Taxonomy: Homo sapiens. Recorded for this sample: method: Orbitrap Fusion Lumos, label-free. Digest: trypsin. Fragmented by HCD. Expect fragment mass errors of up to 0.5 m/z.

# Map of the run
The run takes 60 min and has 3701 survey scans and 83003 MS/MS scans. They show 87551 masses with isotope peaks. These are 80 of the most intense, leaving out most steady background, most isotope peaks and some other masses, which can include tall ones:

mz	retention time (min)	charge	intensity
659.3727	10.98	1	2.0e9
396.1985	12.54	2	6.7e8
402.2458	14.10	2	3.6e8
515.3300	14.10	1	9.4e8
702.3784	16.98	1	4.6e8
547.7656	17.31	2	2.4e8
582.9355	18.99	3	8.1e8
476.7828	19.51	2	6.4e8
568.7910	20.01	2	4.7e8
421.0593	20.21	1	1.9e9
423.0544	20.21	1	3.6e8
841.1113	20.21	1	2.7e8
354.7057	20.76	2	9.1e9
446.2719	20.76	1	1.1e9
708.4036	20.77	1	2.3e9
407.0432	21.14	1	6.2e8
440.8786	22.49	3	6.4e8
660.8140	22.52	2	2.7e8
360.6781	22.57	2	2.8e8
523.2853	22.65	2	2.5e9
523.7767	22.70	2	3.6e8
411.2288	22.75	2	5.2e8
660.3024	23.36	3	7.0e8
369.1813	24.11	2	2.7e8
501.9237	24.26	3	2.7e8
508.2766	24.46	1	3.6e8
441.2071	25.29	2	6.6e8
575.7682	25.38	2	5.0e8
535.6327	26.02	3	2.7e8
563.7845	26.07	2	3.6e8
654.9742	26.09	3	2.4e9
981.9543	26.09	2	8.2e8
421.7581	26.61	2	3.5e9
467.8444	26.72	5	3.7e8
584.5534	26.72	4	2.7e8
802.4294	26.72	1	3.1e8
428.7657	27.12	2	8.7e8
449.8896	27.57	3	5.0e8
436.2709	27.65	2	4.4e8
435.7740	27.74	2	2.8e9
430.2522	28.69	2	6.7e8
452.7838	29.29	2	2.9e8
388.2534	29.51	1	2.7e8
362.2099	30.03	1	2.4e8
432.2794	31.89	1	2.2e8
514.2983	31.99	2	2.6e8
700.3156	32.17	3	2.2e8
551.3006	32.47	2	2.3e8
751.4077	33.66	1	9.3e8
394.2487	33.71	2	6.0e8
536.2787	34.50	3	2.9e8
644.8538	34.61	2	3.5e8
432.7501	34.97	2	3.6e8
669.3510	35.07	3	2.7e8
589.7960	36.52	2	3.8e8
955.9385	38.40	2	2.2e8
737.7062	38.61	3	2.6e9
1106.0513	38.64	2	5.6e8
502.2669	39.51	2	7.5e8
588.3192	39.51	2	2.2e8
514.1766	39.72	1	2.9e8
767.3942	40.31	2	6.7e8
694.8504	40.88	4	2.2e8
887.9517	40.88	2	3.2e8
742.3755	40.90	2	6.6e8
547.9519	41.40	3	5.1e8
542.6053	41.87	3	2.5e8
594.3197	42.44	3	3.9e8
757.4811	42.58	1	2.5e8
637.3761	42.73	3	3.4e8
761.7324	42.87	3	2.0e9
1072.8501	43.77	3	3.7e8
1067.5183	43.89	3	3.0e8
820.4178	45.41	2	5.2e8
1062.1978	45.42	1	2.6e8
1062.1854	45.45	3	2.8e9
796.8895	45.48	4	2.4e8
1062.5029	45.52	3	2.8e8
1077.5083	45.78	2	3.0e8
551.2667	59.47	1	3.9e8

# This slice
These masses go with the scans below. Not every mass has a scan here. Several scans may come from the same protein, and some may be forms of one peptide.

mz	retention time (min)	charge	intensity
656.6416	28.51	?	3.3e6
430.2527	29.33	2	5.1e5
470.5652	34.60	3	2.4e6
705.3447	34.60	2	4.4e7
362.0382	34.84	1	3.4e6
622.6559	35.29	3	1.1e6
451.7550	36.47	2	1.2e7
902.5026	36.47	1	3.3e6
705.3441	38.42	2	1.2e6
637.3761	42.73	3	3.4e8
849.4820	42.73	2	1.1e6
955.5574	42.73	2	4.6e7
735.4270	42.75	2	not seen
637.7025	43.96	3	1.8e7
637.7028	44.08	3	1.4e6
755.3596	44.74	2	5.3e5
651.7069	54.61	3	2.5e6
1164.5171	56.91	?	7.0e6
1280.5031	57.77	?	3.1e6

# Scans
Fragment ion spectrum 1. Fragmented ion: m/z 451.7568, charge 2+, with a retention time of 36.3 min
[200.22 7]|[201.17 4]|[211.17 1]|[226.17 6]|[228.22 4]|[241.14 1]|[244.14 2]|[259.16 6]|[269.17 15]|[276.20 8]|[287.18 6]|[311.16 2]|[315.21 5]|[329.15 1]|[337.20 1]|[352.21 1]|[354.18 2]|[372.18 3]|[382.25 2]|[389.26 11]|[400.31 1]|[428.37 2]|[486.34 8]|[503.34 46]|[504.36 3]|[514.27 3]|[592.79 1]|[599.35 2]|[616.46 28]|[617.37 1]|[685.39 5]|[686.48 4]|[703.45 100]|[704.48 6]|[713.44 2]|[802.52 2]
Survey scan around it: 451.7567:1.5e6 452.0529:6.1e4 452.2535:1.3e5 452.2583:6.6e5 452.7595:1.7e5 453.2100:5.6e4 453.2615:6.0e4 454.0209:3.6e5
Plausible peptides:
#1 (+43.01)-GVSLNLTR 85%
Marked peaks: 200.22 b2; 269.17 b3-H2O; 276.20 y2; 287.18 b3; 382.25 b4-H2O; 389.26 y3; 400.31 b4; 503.34 y4; 504.36 y4 isotope; 514.27 b5; 616.46 y5; 617.37 y5 isotope; 685.39 y6-H2O; 703.45 y6; 704.48 y6 isotope; 802.52 y7

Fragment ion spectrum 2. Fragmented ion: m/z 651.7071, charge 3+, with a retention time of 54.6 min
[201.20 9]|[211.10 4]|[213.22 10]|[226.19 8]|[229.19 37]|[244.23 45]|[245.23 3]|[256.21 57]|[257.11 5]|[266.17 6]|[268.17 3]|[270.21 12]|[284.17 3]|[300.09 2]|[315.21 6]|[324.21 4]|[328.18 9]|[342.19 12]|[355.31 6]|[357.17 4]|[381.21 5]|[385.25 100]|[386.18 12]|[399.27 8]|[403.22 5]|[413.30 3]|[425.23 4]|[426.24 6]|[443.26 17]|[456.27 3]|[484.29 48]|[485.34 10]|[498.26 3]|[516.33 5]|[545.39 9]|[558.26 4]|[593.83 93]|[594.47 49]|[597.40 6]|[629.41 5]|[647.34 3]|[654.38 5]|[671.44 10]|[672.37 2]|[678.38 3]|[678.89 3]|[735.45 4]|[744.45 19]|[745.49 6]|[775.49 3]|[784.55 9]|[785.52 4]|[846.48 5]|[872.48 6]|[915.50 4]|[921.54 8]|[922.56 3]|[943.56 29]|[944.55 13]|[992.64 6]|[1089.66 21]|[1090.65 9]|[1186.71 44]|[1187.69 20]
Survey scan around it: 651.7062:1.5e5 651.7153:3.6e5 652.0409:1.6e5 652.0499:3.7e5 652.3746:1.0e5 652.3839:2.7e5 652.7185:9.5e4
Plausible peptides:
#1 (+43.01)-IVEVLGIPPAHILDQAPK 90%
Marked peaks: 226.19 y2-H2O; 244.23 y2; 256.21 b2; 315.21 y3; 357.17 a3; 385.25 b3; 386.18 b3 isotope; 426.24 y4-NH3; 443.26 y4; 484.29 b4; 485.34 b4 isotope; 545.39 y10++; 558.26 y5; 593.83 y11++; 597.40 b5; 671.44 y6; 672.37 y6 isotope; 678.89 y13++; 735.45 y14++; 784.55 y7; 785.52 y7 isotope; 921.54 y8; 922.56 y8 isotope; 943.56 b9-H2O; 944.55 b9-H2O isotope; 992.64 y9; 1089.66 y10; 1090.65 y10 isotope; 1186.71 y11; 1187.69 y11 isotope

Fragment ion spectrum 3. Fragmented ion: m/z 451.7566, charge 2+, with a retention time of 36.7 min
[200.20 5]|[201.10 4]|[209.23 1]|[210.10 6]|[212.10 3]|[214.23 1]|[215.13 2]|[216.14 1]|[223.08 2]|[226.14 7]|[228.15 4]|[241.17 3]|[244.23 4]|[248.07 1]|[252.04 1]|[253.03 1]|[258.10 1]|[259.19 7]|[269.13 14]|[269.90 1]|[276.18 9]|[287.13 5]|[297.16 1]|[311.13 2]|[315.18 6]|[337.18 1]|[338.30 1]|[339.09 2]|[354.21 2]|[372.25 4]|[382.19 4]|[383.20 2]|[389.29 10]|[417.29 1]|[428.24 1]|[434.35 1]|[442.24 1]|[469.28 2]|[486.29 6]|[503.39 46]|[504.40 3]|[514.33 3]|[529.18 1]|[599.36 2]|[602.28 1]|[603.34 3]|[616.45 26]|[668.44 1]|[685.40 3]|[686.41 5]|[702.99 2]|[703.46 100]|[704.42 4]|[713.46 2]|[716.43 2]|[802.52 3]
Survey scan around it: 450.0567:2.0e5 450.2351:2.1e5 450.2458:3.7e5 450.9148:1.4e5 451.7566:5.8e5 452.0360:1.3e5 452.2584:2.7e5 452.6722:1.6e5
The same precursor as scan 1 and at about the same time. Shared peaks include scan 1's b3, b5, y2, y3, y4, y5, y6 and y7.
Plausible peptides:
#1 (+43.01)-GVSLNLTR 85%
Marked peaks: 200.20 b2; 269.13 b3-H2O; 276.18 y2; 287.13 b3; 382.19 b4-H2O; 389.29 y3; 503.39 y4; 504.40 y4 isotope; 514.33 b5; 616.45 y5; 685.40 y6-H2O; 686.41 y6-NH3; 703.46 y6; 704.42 y6 isotope; 802.52 y7

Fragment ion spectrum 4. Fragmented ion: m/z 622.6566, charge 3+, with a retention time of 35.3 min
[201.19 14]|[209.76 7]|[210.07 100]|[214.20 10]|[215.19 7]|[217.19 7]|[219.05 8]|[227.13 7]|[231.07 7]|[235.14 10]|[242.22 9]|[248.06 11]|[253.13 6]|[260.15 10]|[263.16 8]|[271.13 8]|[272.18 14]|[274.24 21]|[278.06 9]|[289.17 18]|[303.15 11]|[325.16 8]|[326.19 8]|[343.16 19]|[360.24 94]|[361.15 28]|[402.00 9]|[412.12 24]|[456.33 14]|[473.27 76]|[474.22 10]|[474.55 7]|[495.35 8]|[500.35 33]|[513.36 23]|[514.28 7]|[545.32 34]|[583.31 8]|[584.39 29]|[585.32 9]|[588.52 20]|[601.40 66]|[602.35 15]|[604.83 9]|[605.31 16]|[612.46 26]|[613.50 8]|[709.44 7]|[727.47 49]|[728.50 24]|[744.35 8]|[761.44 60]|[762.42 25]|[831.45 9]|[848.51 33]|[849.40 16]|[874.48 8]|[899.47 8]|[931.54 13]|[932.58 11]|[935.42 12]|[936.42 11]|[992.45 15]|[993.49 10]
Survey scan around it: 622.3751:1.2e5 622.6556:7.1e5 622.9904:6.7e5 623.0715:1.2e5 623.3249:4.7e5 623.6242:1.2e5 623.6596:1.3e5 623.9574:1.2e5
Plausible peptides:
#1 SAIKIVDFGSSC(+57.02)QLGQR 99%
Marked peaks: 272.18 b3; 303.15 y2; 343.16 y3-NH3; 360.24 y3; 361.15 y3 isotope; 456.33 y4-NH3; 473.27 y4; 474.22 y4 isotope; 495.35 b5-H2O; 513.36 b5; 514.28 b5 isotope; 601.40 y5; 602.35 y5 isotope; 612.46 b6; 613.50 b6 isotope; 709.44 b7-H2O; 727.47 b7; 728.50 b7 isotope; 744.35 y6-NH3; 761.44 y6; 762.42 y6 isotope; 831.45 y7-NH3; 848.51 y7; 849.40 y7 isotope; 874.48 b8; 931.54 b9; 935.42 y8; 992.45 y9; 993.49 y9 isotope

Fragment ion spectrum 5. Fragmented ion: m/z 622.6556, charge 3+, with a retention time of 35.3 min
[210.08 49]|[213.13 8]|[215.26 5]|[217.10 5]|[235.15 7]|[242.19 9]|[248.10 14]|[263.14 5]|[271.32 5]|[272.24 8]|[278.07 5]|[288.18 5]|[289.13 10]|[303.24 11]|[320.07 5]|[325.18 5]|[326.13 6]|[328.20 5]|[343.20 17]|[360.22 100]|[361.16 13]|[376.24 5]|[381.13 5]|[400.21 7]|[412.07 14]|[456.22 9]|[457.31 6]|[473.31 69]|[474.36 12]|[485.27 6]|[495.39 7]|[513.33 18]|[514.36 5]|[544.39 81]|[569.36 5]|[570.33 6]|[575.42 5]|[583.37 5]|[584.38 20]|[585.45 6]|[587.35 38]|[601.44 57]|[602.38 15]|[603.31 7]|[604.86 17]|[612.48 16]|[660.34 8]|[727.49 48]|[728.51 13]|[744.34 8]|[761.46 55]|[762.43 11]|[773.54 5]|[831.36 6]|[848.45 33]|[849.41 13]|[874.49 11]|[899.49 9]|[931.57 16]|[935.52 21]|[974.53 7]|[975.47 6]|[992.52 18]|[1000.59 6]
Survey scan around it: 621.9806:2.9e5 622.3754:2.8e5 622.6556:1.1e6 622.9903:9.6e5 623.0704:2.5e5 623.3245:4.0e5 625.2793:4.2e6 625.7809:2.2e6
The same precursor as scan 4 and at about the same time. The peaks in common include scan 4's y2, y3, y4, y5, y6, y7, y8 and y9.
Plausible peptides:
#1 SAIKIVDFGSSC(+57.02)QLGQR 99%
Marked peaks: 272.24 b3; 303.24 y2; 343.20 y3-NH3; 360.22 y3; 361.16 y3 isotope; 400.21 b4; 456.22 y4-NH3; 473.31 y4; 474.36 y4 isotope; 495.39 b5-H2O; 513.33 b5; 514.36 b5 isotope; 544.39 b11-H2O++; 583.37 y5-H2O; 584.38 y5-NH3; 585.45 y5-NH3 isotope; 601.44 y5; 602.38 y5 isotope; 612.48 b6; 727.49 b7; 728.51 b7 isotope; 744.34 y6-NH3; 761.46 y6; 762.43 y6 isotope; 848.45 y7; 849.41 y7 isotope; 874.49 b8; 931.57 b9; 935.52 y8; 974.53 y9-H2O; 992.52 y9; 1000.59 b10-H2O

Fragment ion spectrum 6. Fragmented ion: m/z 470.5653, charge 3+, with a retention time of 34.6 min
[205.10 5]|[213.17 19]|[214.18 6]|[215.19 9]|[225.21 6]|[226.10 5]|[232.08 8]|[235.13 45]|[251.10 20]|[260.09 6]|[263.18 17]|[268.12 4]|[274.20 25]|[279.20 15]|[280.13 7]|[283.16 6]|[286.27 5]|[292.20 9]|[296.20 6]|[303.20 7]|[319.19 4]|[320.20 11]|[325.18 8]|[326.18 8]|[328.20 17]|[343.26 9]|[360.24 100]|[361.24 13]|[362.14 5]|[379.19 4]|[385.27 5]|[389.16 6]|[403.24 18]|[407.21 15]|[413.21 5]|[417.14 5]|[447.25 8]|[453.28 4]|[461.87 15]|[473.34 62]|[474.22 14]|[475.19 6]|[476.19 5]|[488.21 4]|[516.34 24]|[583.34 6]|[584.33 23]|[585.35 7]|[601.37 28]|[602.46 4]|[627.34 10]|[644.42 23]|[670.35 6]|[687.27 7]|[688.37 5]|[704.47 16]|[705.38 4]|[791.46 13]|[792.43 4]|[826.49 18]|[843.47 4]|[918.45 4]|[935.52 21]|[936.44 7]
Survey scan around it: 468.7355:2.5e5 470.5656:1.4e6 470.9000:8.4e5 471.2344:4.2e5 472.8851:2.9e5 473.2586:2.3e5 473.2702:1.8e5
Against scan 5, the neutral mass is about 456.27 Da lighter. The peaks in common include scan 5's y2, y3, y4 and y5.
Plausible peptides:
#1 IVDFGSSCQLGQR 99%
Marked peaks: 213.17 b2; 303.20 y2; 328.20 b3; 343.26 y3-NH3; 360.24 y3; 361.24 y3 isotope; 447.25 a4; 473.34 y4; 474.22 y4 isotope; 583.34 y5-H2O; 584.33 y5-NH3; 585.35 y5-NH3 isotope; 601.37 y5; 602.46 y5 isotope; 704.47 y6; 705.38 y6 isotope; 791.46 y7; 792.43 y7 isotope; 918.45 y9-NH3; 935.52 y9; 936.44 y9 isotope

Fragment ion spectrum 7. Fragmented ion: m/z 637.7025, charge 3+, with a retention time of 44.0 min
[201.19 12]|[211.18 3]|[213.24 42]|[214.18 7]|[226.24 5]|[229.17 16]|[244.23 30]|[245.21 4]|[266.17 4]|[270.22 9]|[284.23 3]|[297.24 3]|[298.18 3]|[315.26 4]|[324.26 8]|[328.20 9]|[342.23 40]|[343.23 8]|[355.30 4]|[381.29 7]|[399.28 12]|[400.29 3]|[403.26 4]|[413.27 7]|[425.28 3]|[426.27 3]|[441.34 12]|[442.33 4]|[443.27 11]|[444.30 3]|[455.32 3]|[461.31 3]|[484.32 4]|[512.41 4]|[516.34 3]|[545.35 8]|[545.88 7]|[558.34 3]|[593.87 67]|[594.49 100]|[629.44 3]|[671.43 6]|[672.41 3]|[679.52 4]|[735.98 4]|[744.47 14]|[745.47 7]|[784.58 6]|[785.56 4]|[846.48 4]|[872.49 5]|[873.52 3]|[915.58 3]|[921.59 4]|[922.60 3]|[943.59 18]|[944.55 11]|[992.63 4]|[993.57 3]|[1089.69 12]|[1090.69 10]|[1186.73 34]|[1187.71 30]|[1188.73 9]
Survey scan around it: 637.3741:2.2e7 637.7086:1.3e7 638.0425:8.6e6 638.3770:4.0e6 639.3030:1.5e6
Plausible peptides: no peptide assigned

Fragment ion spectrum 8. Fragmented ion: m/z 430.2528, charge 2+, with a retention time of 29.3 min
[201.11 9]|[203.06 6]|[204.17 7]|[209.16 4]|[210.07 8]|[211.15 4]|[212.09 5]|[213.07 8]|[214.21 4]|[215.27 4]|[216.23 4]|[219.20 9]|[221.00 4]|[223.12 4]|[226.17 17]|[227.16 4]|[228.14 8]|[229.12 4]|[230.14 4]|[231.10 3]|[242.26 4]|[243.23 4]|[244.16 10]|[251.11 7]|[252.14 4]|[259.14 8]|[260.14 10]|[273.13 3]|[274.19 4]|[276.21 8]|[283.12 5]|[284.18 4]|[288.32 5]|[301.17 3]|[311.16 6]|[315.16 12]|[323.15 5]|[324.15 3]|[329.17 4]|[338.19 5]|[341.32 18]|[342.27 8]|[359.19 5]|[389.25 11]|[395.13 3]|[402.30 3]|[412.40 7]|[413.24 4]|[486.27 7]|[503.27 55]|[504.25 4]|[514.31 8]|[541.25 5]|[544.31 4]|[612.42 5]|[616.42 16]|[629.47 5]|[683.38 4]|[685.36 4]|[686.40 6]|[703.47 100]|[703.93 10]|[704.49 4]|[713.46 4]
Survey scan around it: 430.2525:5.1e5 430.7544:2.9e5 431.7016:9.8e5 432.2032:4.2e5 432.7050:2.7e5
Relative to scan 3, the neutral mass is about 43.01 Da lighter. The peaks in common include that scan's y2, y3, y4, y5 and y6. Moved by the same mass: that scan's b3 to 244.16.
Plausible peptides:
#1 GVSLNLTR 99%
Marked peaks: 226.17 b3-H2O; 244.16 b3; 259.14 y2-NH3; 276.21 y2; 389.25 y3; 486.27 y4-NH3; 503.27 y4; 504.25 y4 isotope; 616.42 y5; 686.40 y6-NH3; 703.47 y6

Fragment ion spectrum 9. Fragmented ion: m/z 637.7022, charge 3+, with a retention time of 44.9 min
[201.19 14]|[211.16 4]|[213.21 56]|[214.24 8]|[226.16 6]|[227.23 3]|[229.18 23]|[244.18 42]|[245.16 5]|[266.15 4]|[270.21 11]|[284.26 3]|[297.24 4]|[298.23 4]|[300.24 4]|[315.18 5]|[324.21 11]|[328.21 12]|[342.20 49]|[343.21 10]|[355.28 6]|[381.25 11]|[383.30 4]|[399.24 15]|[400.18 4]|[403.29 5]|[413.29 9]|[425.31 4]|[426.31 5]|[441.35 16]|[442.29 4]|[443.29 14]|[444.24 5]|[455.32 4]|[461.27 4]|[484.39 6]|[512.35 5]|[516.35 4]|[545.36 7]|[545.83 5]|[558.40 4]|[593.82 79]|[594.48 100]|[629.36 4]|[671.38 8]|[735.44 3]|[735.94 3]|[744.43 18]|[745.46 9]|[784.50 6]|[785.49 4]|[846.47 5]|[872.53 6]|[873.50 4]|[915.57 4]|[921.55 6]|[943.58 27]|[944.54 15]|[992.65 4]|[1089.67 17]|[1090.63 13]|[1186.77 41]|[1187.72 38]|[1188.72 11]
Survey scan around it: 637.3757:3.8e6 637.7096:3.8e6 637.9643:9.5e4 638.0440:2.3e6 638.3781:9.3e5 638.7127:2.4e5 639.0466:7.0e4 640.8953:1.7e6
Plausible peptides: none found

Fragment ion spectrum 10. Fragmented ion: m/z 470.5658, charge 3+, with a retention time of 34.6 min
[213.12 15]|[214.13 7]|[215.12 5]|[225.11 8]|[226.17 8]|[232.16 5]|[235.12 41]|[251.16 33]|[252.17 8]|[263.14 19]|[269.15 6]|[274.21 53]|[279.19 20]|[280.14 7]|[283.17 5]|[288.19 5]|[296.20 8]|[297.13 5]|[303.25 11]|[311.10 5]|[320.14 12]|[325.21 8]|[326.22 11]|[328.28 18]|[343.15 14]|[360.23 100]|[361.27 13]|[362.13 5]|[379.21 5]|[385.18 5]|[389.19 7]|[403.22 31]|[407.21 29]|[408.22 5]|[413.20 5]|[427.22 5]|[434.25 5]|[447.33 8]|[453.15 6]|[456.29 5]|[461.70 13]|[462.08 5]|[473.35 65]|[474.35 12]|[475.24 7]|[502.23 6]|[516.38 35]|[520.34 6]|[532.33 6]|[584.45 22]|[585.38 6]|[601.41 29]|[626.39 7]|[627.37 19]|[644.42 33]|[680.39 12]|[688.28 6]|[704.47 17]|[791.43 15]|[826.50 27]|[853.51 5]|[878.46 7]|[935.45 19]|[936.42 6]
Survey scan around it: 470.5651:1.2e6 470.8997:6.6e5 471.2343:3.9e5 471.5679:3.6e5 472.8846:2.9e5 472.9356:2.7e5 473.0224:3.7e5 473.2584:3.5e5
Same precursor as scan 6 and at about the same time. Recurring here: scan 6's b3, y2, y3, y4, y5, y6, y7 and y9.
Plausible peptides:
#1 IVDFGSSCQLGQR 99%
Marked peaks: 213.12 b2; 303.25 y2; 328.28 b3; 343.15 y3-NH3; 360.23 y3; 361.27 y3 isotope; 447.33 a4; 456.29 y4-NH3; 473.35 y4; 474.35 y4 isotope; 532.33 b5; 584.45 y5-NH3; 585.38 y5-NH3 isotope; 601.41 y5; 704.47 y6; 791.43 y7; 878.46 y8; 935.45 y9; 936.42 y9 isotope

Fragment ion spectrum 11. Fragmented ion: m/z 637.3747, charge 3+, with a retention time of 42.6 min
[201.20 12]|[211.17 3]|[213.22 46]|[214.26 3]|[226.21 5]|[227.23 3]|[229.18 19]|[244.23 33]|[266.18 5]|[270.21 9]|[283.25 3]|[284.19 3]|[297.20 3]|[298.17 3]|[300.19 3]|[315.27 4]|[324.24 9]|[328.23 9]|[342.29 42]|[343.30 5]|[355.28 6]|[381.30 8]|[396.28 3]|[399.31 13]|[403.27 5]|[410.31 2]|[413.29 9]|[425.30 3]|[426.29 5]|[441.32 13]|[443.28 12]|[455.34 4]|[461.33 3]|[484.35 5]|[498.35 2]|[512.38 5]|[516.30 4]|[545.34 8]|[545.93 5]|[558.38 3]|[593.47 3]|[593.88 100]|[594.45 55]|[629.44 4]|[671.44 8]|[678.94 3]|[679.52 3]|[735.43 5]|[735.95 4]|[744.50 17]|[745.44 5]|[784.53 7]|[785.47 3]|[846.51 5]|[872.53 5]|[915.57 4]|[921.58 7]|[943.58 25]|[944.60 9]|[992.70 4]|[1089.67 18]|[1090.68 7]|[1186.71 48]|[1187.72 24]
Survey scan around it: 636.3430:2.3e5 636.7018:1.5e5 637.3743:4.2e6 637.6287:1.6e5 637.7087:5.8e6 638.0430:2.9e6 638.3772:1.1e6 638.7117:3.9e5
Compared with scan 2, the neutral mass is about 43.00 Da lighter. Shared peaks include scan 2's y8, y9, y10, y10++, y11, y11++, y13++ and y14++. Moved by the same mass: scan 2's b2 to 213.22, b3 to 342.29, b4 to 441.32.
Plausible peptides:
#1 IVEVLGIPPAHILDQAPK 99%
Marked peaks: 213.22 b2; 226.21 y2-H2O; 244.23 y2; 315.27 y3; 324.24 b3-H2O; 342.29 b3; 413.29 a4; 425.30 y4-H2O; 426.29 y4-NH3; 441.32 b4; 443.28 y4; 461.33 y8++; 545.34 y10++; 558.38 y5; 593.47 b6-H2O; 593.88 y11++; 671.44 y6; 678.94 y13++; 735.43 y14++; 784.53 y7; 785.47 y7 isotope; 921.58 y8; 992.70 y9; 1089.67 y10; 1090.68 y10 isotope; 1186.71 y11; 1187.72 y11 isotope

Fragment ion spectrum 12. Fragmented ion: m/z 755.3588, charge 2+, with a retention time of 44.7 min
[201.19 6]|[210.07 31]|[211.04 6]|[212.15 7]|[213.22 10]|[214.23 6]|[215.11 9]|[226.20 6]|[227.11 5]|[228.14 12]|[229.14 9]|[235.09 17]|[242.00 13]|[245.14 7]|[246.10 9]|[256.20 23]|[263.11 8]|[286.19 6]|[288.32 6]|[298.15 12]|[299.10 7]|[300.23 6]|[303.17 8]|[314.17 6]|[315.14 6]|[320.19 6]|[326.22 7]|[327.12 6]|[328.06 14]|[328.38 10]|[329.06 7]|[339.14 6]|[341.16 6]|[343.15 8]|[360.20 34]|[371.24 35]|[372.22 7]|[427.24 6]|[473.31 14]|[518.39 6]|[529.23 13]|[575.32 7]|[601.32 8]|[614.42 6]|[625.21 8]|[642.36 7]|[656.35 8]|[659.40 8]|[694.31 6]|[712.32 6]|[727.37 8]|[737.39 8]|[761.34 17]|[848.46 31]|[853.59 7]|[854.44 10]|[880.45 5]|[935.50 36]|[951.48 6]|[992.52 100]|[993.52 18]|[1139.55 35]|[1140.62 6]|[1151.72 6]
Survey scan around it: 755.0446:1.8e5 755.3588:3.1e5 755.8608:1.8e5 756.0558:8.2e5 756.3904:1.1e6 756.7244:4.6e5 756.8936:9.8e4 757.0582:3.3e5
Compared with scan 10, the neutral mass is about 100.03 Da heavier. The peaks in common include scan 10's y2, y3, y4 and y5.
Plausible peptides:
#1 (+43.01)-IVDFGSSC(+57.02)QLGQR 85%
Marked peaks: 228.14 a2; 256.20 b2; 286.19 y2-NH3; 303.17 y2; 343.15 a3 or y3-NH3; 360.20 y3; 371.24 b3; 372.22 b3 isotope; 473.31 y4; 518.39 b4; 575.32 b5; 601.32 y5; 761.34 y6; 848.46 y7; 935.50 y8; 992.52 y9; 993.52 y9 isotope; 1139.55 y10; 1140.62 y10 isotope

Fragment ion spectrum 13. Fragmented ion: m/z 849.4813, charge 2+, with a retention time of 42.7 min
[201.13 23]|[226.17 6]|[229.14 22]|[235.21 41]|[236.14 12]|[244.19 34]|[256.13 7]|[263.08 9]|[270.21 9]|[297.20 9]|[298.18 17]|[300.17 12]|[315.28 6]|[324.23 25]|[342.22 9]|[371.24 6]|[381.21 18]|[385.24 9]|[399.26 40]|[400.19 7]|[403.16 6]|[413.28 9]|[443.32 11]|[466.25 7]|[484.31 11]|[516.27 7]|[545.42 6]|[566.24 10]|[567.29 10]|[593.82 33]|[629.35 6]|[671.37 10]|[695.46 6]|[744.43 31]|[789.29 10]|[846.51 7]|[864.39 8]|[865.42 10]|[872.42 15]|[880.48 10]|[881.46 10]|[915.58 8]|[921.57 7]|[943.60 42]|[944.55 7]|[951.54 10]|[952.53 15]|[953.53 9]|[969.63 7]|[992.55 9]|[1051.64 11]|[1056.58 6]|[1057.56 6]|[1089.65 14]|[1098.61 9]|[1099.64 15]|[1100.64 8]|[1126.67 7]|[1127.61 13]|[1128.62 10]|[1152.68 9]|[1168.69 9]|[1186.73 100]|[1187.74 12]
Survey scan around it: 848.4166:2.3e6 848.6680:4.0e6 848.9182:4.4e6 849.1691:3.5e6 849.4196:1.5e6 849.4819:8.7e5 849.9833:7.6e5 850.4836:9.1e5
Against scan 11, this peptide measures about 212.15 Da lighter. The two peak together, so the shorter may have broken off the longer in the ion source. The peaks in common include scan 11's y4, y6, y8, y9, y10, y10++, y11 and y11++. Shifted by that mass: scan 11's b4 to 229.14 (b2 here).
Plausible peptides:
#1 EVLGIPPAHILDQAPK 99%
Marked peaks: 201.13 a2; 226.17 y2-H2O; 229.14 b2; 244.19 y2; 297.20 y3-H2O; 298.18 y3-NH3; 315.28 y3; 324.23 b3-H2O; 342.22 b3; 371.24 a4; 381.21 b4-H2O; 399.26 b4; 400.19 b4 isotope; 443.32 y4; 484.31 a5; 545.42 y10++; 593.82 y11++; 671.37 y6; 921.57 y8; 992.55 y9; 1089.65 y10; 1168.69 y11-H2O; 1186.73 y11; 1187.74 y11 isotope

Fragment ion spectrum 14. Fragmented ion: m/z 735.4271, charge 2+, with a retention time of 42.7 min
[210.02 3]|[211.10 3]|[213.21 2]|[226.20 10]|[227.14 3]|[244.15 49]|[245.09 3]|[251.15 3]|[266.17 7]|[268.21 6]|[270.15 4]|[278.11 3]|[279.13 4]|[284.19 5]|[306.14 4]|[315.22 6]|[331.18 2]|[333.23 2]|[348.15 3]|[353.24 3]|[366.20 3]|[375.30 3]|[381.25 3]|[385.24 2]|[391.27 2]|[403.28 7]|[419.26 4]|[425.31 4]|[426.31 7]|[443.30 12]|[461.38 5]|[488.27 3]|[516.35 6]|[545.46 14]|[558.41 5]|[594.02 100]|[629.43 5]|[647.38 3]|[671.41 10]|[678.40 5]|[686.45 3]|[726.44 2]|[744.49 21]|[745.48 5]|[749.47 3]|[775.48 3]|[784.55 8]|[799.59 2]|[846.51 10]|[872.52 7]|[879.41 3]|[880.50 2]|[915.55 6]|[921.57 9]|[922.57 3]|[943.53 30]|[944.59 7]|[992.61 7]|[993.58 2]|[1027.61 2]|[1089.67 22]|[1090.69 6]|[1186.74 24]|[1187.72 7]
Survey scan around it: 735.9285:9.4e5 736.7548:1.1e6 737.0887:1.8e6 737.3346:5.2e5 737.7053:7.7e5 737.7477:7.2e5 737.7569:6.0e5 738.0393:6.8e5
Against scan 13, the neutral mass is about 228.11 Da lighter. Recurring here: scan 13's y4, y6, y8, y9, y10, y10++, y11 and y11++.
Plausible peptides:
#1 LGIPPAHILDQAPK 99%
Marked peaks: 226.20 y2-H2O; 244.15 y2; 266.17 b3-H2O; 284.19 b3; 315.22 y3; 353.24 a4; 381.25 b4; 425.31 y4-H2O; 426.31 y4-NH3; 443.30 y4; 545.46 y10++; 558.41 y5; 594.02 y11++; 671.41 y6; 686.45 b7; 726.44 precursor-H2O++; 784.55 y7; 799.59 b8; 921.57 y8; 922.57 y8 isotope; 992.61 y9; 993.58 y9 isotope; 1027.61 b10; 1089.67 y10; 1090.69 y10 isotope; 1186.74 y11; 1187.72 y11 isotope

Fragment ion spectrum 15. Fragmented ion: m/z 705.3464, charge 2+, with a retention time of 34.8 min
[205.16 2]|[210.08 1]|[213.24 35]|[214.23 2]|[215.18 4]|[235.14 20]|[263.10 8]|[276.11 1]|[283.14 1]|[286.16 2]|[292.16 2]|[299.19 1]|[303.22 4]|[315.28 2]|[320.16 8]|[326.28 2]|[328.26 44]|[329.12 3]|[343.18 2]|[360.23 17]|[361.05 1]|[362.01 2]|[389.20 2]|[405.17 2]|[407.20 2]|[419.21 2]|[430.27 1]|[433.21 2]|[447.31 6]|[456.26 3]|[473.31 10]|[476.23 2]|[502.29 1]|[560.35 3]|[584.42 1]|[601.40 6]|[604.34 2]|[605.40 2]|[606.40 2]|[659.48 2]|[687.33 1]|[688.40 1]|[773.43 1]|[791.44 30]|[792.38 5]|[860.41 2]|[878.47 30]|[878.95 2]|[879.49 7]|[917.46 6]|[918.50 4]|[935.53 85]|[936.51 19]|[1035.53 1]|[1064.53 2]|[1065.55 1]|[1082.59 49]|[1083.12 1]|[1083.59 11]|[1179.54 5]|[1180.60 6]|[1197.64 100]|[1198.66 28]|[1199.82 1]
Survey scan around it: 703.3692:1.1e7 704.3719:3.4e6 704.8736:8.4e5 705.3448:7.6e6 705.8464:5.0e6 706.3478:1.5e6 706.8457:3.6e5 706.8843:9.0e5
Same neutral mass as scan 10, in a different charge state and at about the same time. Recurring here: scan 10's b2, b3, y2, y3, y4, y7, y8 and y9.
Plausible peptides:
#1 IVDFGSSCQLGQR 99%
Marked peaks: 213.24 b2; 303.22 y2; 328.26 b3; 360.23 y3; 361.05 y3 isotope; 447.31 a4; 456.26 y4-NH3; 473.31 y4; 791.44 y7; 878.47 y8; 917.46 y9-H2O; 935.53 y9; 936.51 y9 isotope; 1064.53 y10-H2O; 1082.59 y10; 1179.54 y11-H2O; 1180.60 y11-NH3; 1197.64 y11; 1198.66 y11 isotope

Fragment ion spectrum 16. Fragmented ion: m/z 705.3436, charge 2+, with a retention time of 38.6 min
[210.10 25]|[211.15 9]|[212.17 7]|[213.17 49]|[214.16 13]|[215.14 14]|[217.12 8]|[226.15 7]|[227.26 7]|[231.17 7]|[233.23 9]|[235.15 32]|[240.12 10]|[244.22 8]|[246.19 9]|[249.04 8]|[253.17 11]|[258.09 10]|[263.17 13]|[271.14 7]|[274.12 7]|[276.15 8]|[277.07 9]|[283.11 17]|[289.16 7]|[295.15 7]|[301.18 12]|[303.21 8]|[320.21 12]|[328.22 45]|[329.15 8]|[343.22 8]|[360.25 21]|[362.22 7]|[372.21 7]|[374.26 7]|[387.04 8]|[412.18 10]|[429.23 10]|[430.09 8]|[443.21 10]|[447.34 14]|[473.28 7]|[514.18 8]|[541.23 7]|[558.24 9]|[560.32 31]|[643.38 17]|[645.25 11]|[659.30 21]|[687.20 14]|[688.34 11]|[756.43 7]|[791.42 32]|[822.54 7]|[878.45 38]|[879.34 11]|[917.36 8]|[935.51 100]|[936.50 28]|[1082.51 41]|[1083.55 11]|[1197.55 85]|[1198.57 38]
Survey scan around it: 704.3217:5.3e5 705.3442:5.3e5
The same neutral mass as scan 6, in a different charge state, but 4 min later. Recurring here: scan 6's b2, b3, y2, y3, y4, y7 and y9.
Plausible peptides:
#1 IVDFGSSCQLGQR 99%
Marked peaks: 213.17 b2; 303.21 y2; 328.22 b3; 343.22 y3-NH3; 360.25 y3; 447.34 a4; 473.28 y4; 514.18 b5-H2O; 791.42 y7; 878.45 y8; 879.34 y8 isotope; 917.36 y9-H2O; 935.51 y9; 936.50 y9 isotope; 1082.51 y10; 1083.55 y10 isotope; 1197.55 y11; 1198.57 y11 isotope

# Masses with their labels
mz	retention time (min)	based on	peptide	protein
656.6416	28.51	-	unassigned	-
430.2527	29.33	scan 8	GVSLNLTR	DYRK1A (or a close relative)
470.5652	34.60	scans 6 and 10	IVDFGSSCQLGQR	DYRK1A (or a close relative)
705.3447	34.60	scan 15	IVDFGSSCQLGQR	DYRK1A (or a close relative)
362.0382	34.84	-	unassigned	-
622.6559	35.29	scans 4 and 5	SAIKIVDFGSSC(+57.02)QLGQR	DYRK1A (or a close relative)
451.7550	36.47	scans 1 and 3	(+43.01)-GVSLNLTR	DYRK1A (or a close relative)
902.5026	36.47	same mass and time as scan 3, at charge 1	(+43.01)-GVSLNLTR	DYRK1A (or a close relative)
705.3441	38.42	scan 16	IVDFGSSCQLGQR	DYRK1A (or a close relative)
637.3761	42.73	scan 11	IVEVLGIPPAHILDQAPK	DYRK1A
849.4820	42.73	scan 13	EVLGIPPAHILDQAPK	DYRK1A
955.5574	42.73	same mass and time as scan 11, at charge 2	IVEVLGIPPAHILDQAPK	DYRK1A
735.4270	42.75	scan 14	LGIPPAHILDQAPK	DYRK1A
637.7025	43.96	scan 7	unassigned	-
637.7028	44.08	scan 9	unassigned	-
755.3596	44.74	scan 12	(+43.01)-IVDFGSSC(+57.02)QLGQR	DYRK1A (or a close relative)
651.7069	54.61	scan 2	(+43.01)-IVEVLGIPPAHILDQAPK	DYRK1A
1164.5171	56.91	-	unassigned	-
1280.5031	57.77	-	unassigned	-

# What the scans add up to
- Scans 1, 2, 3, 4, 5, 6, 8, 10, 11, 12, 13, 14, 15 and 16: 6 peptides of Dual specificity tyrosine-phosphorylation-regulated kinase 1A (DYRK1A, Q13627). These scans cover residues 256-263, 301-317 and 373-390 of its 763 residues. 3 of the peptides could also come from a close relative.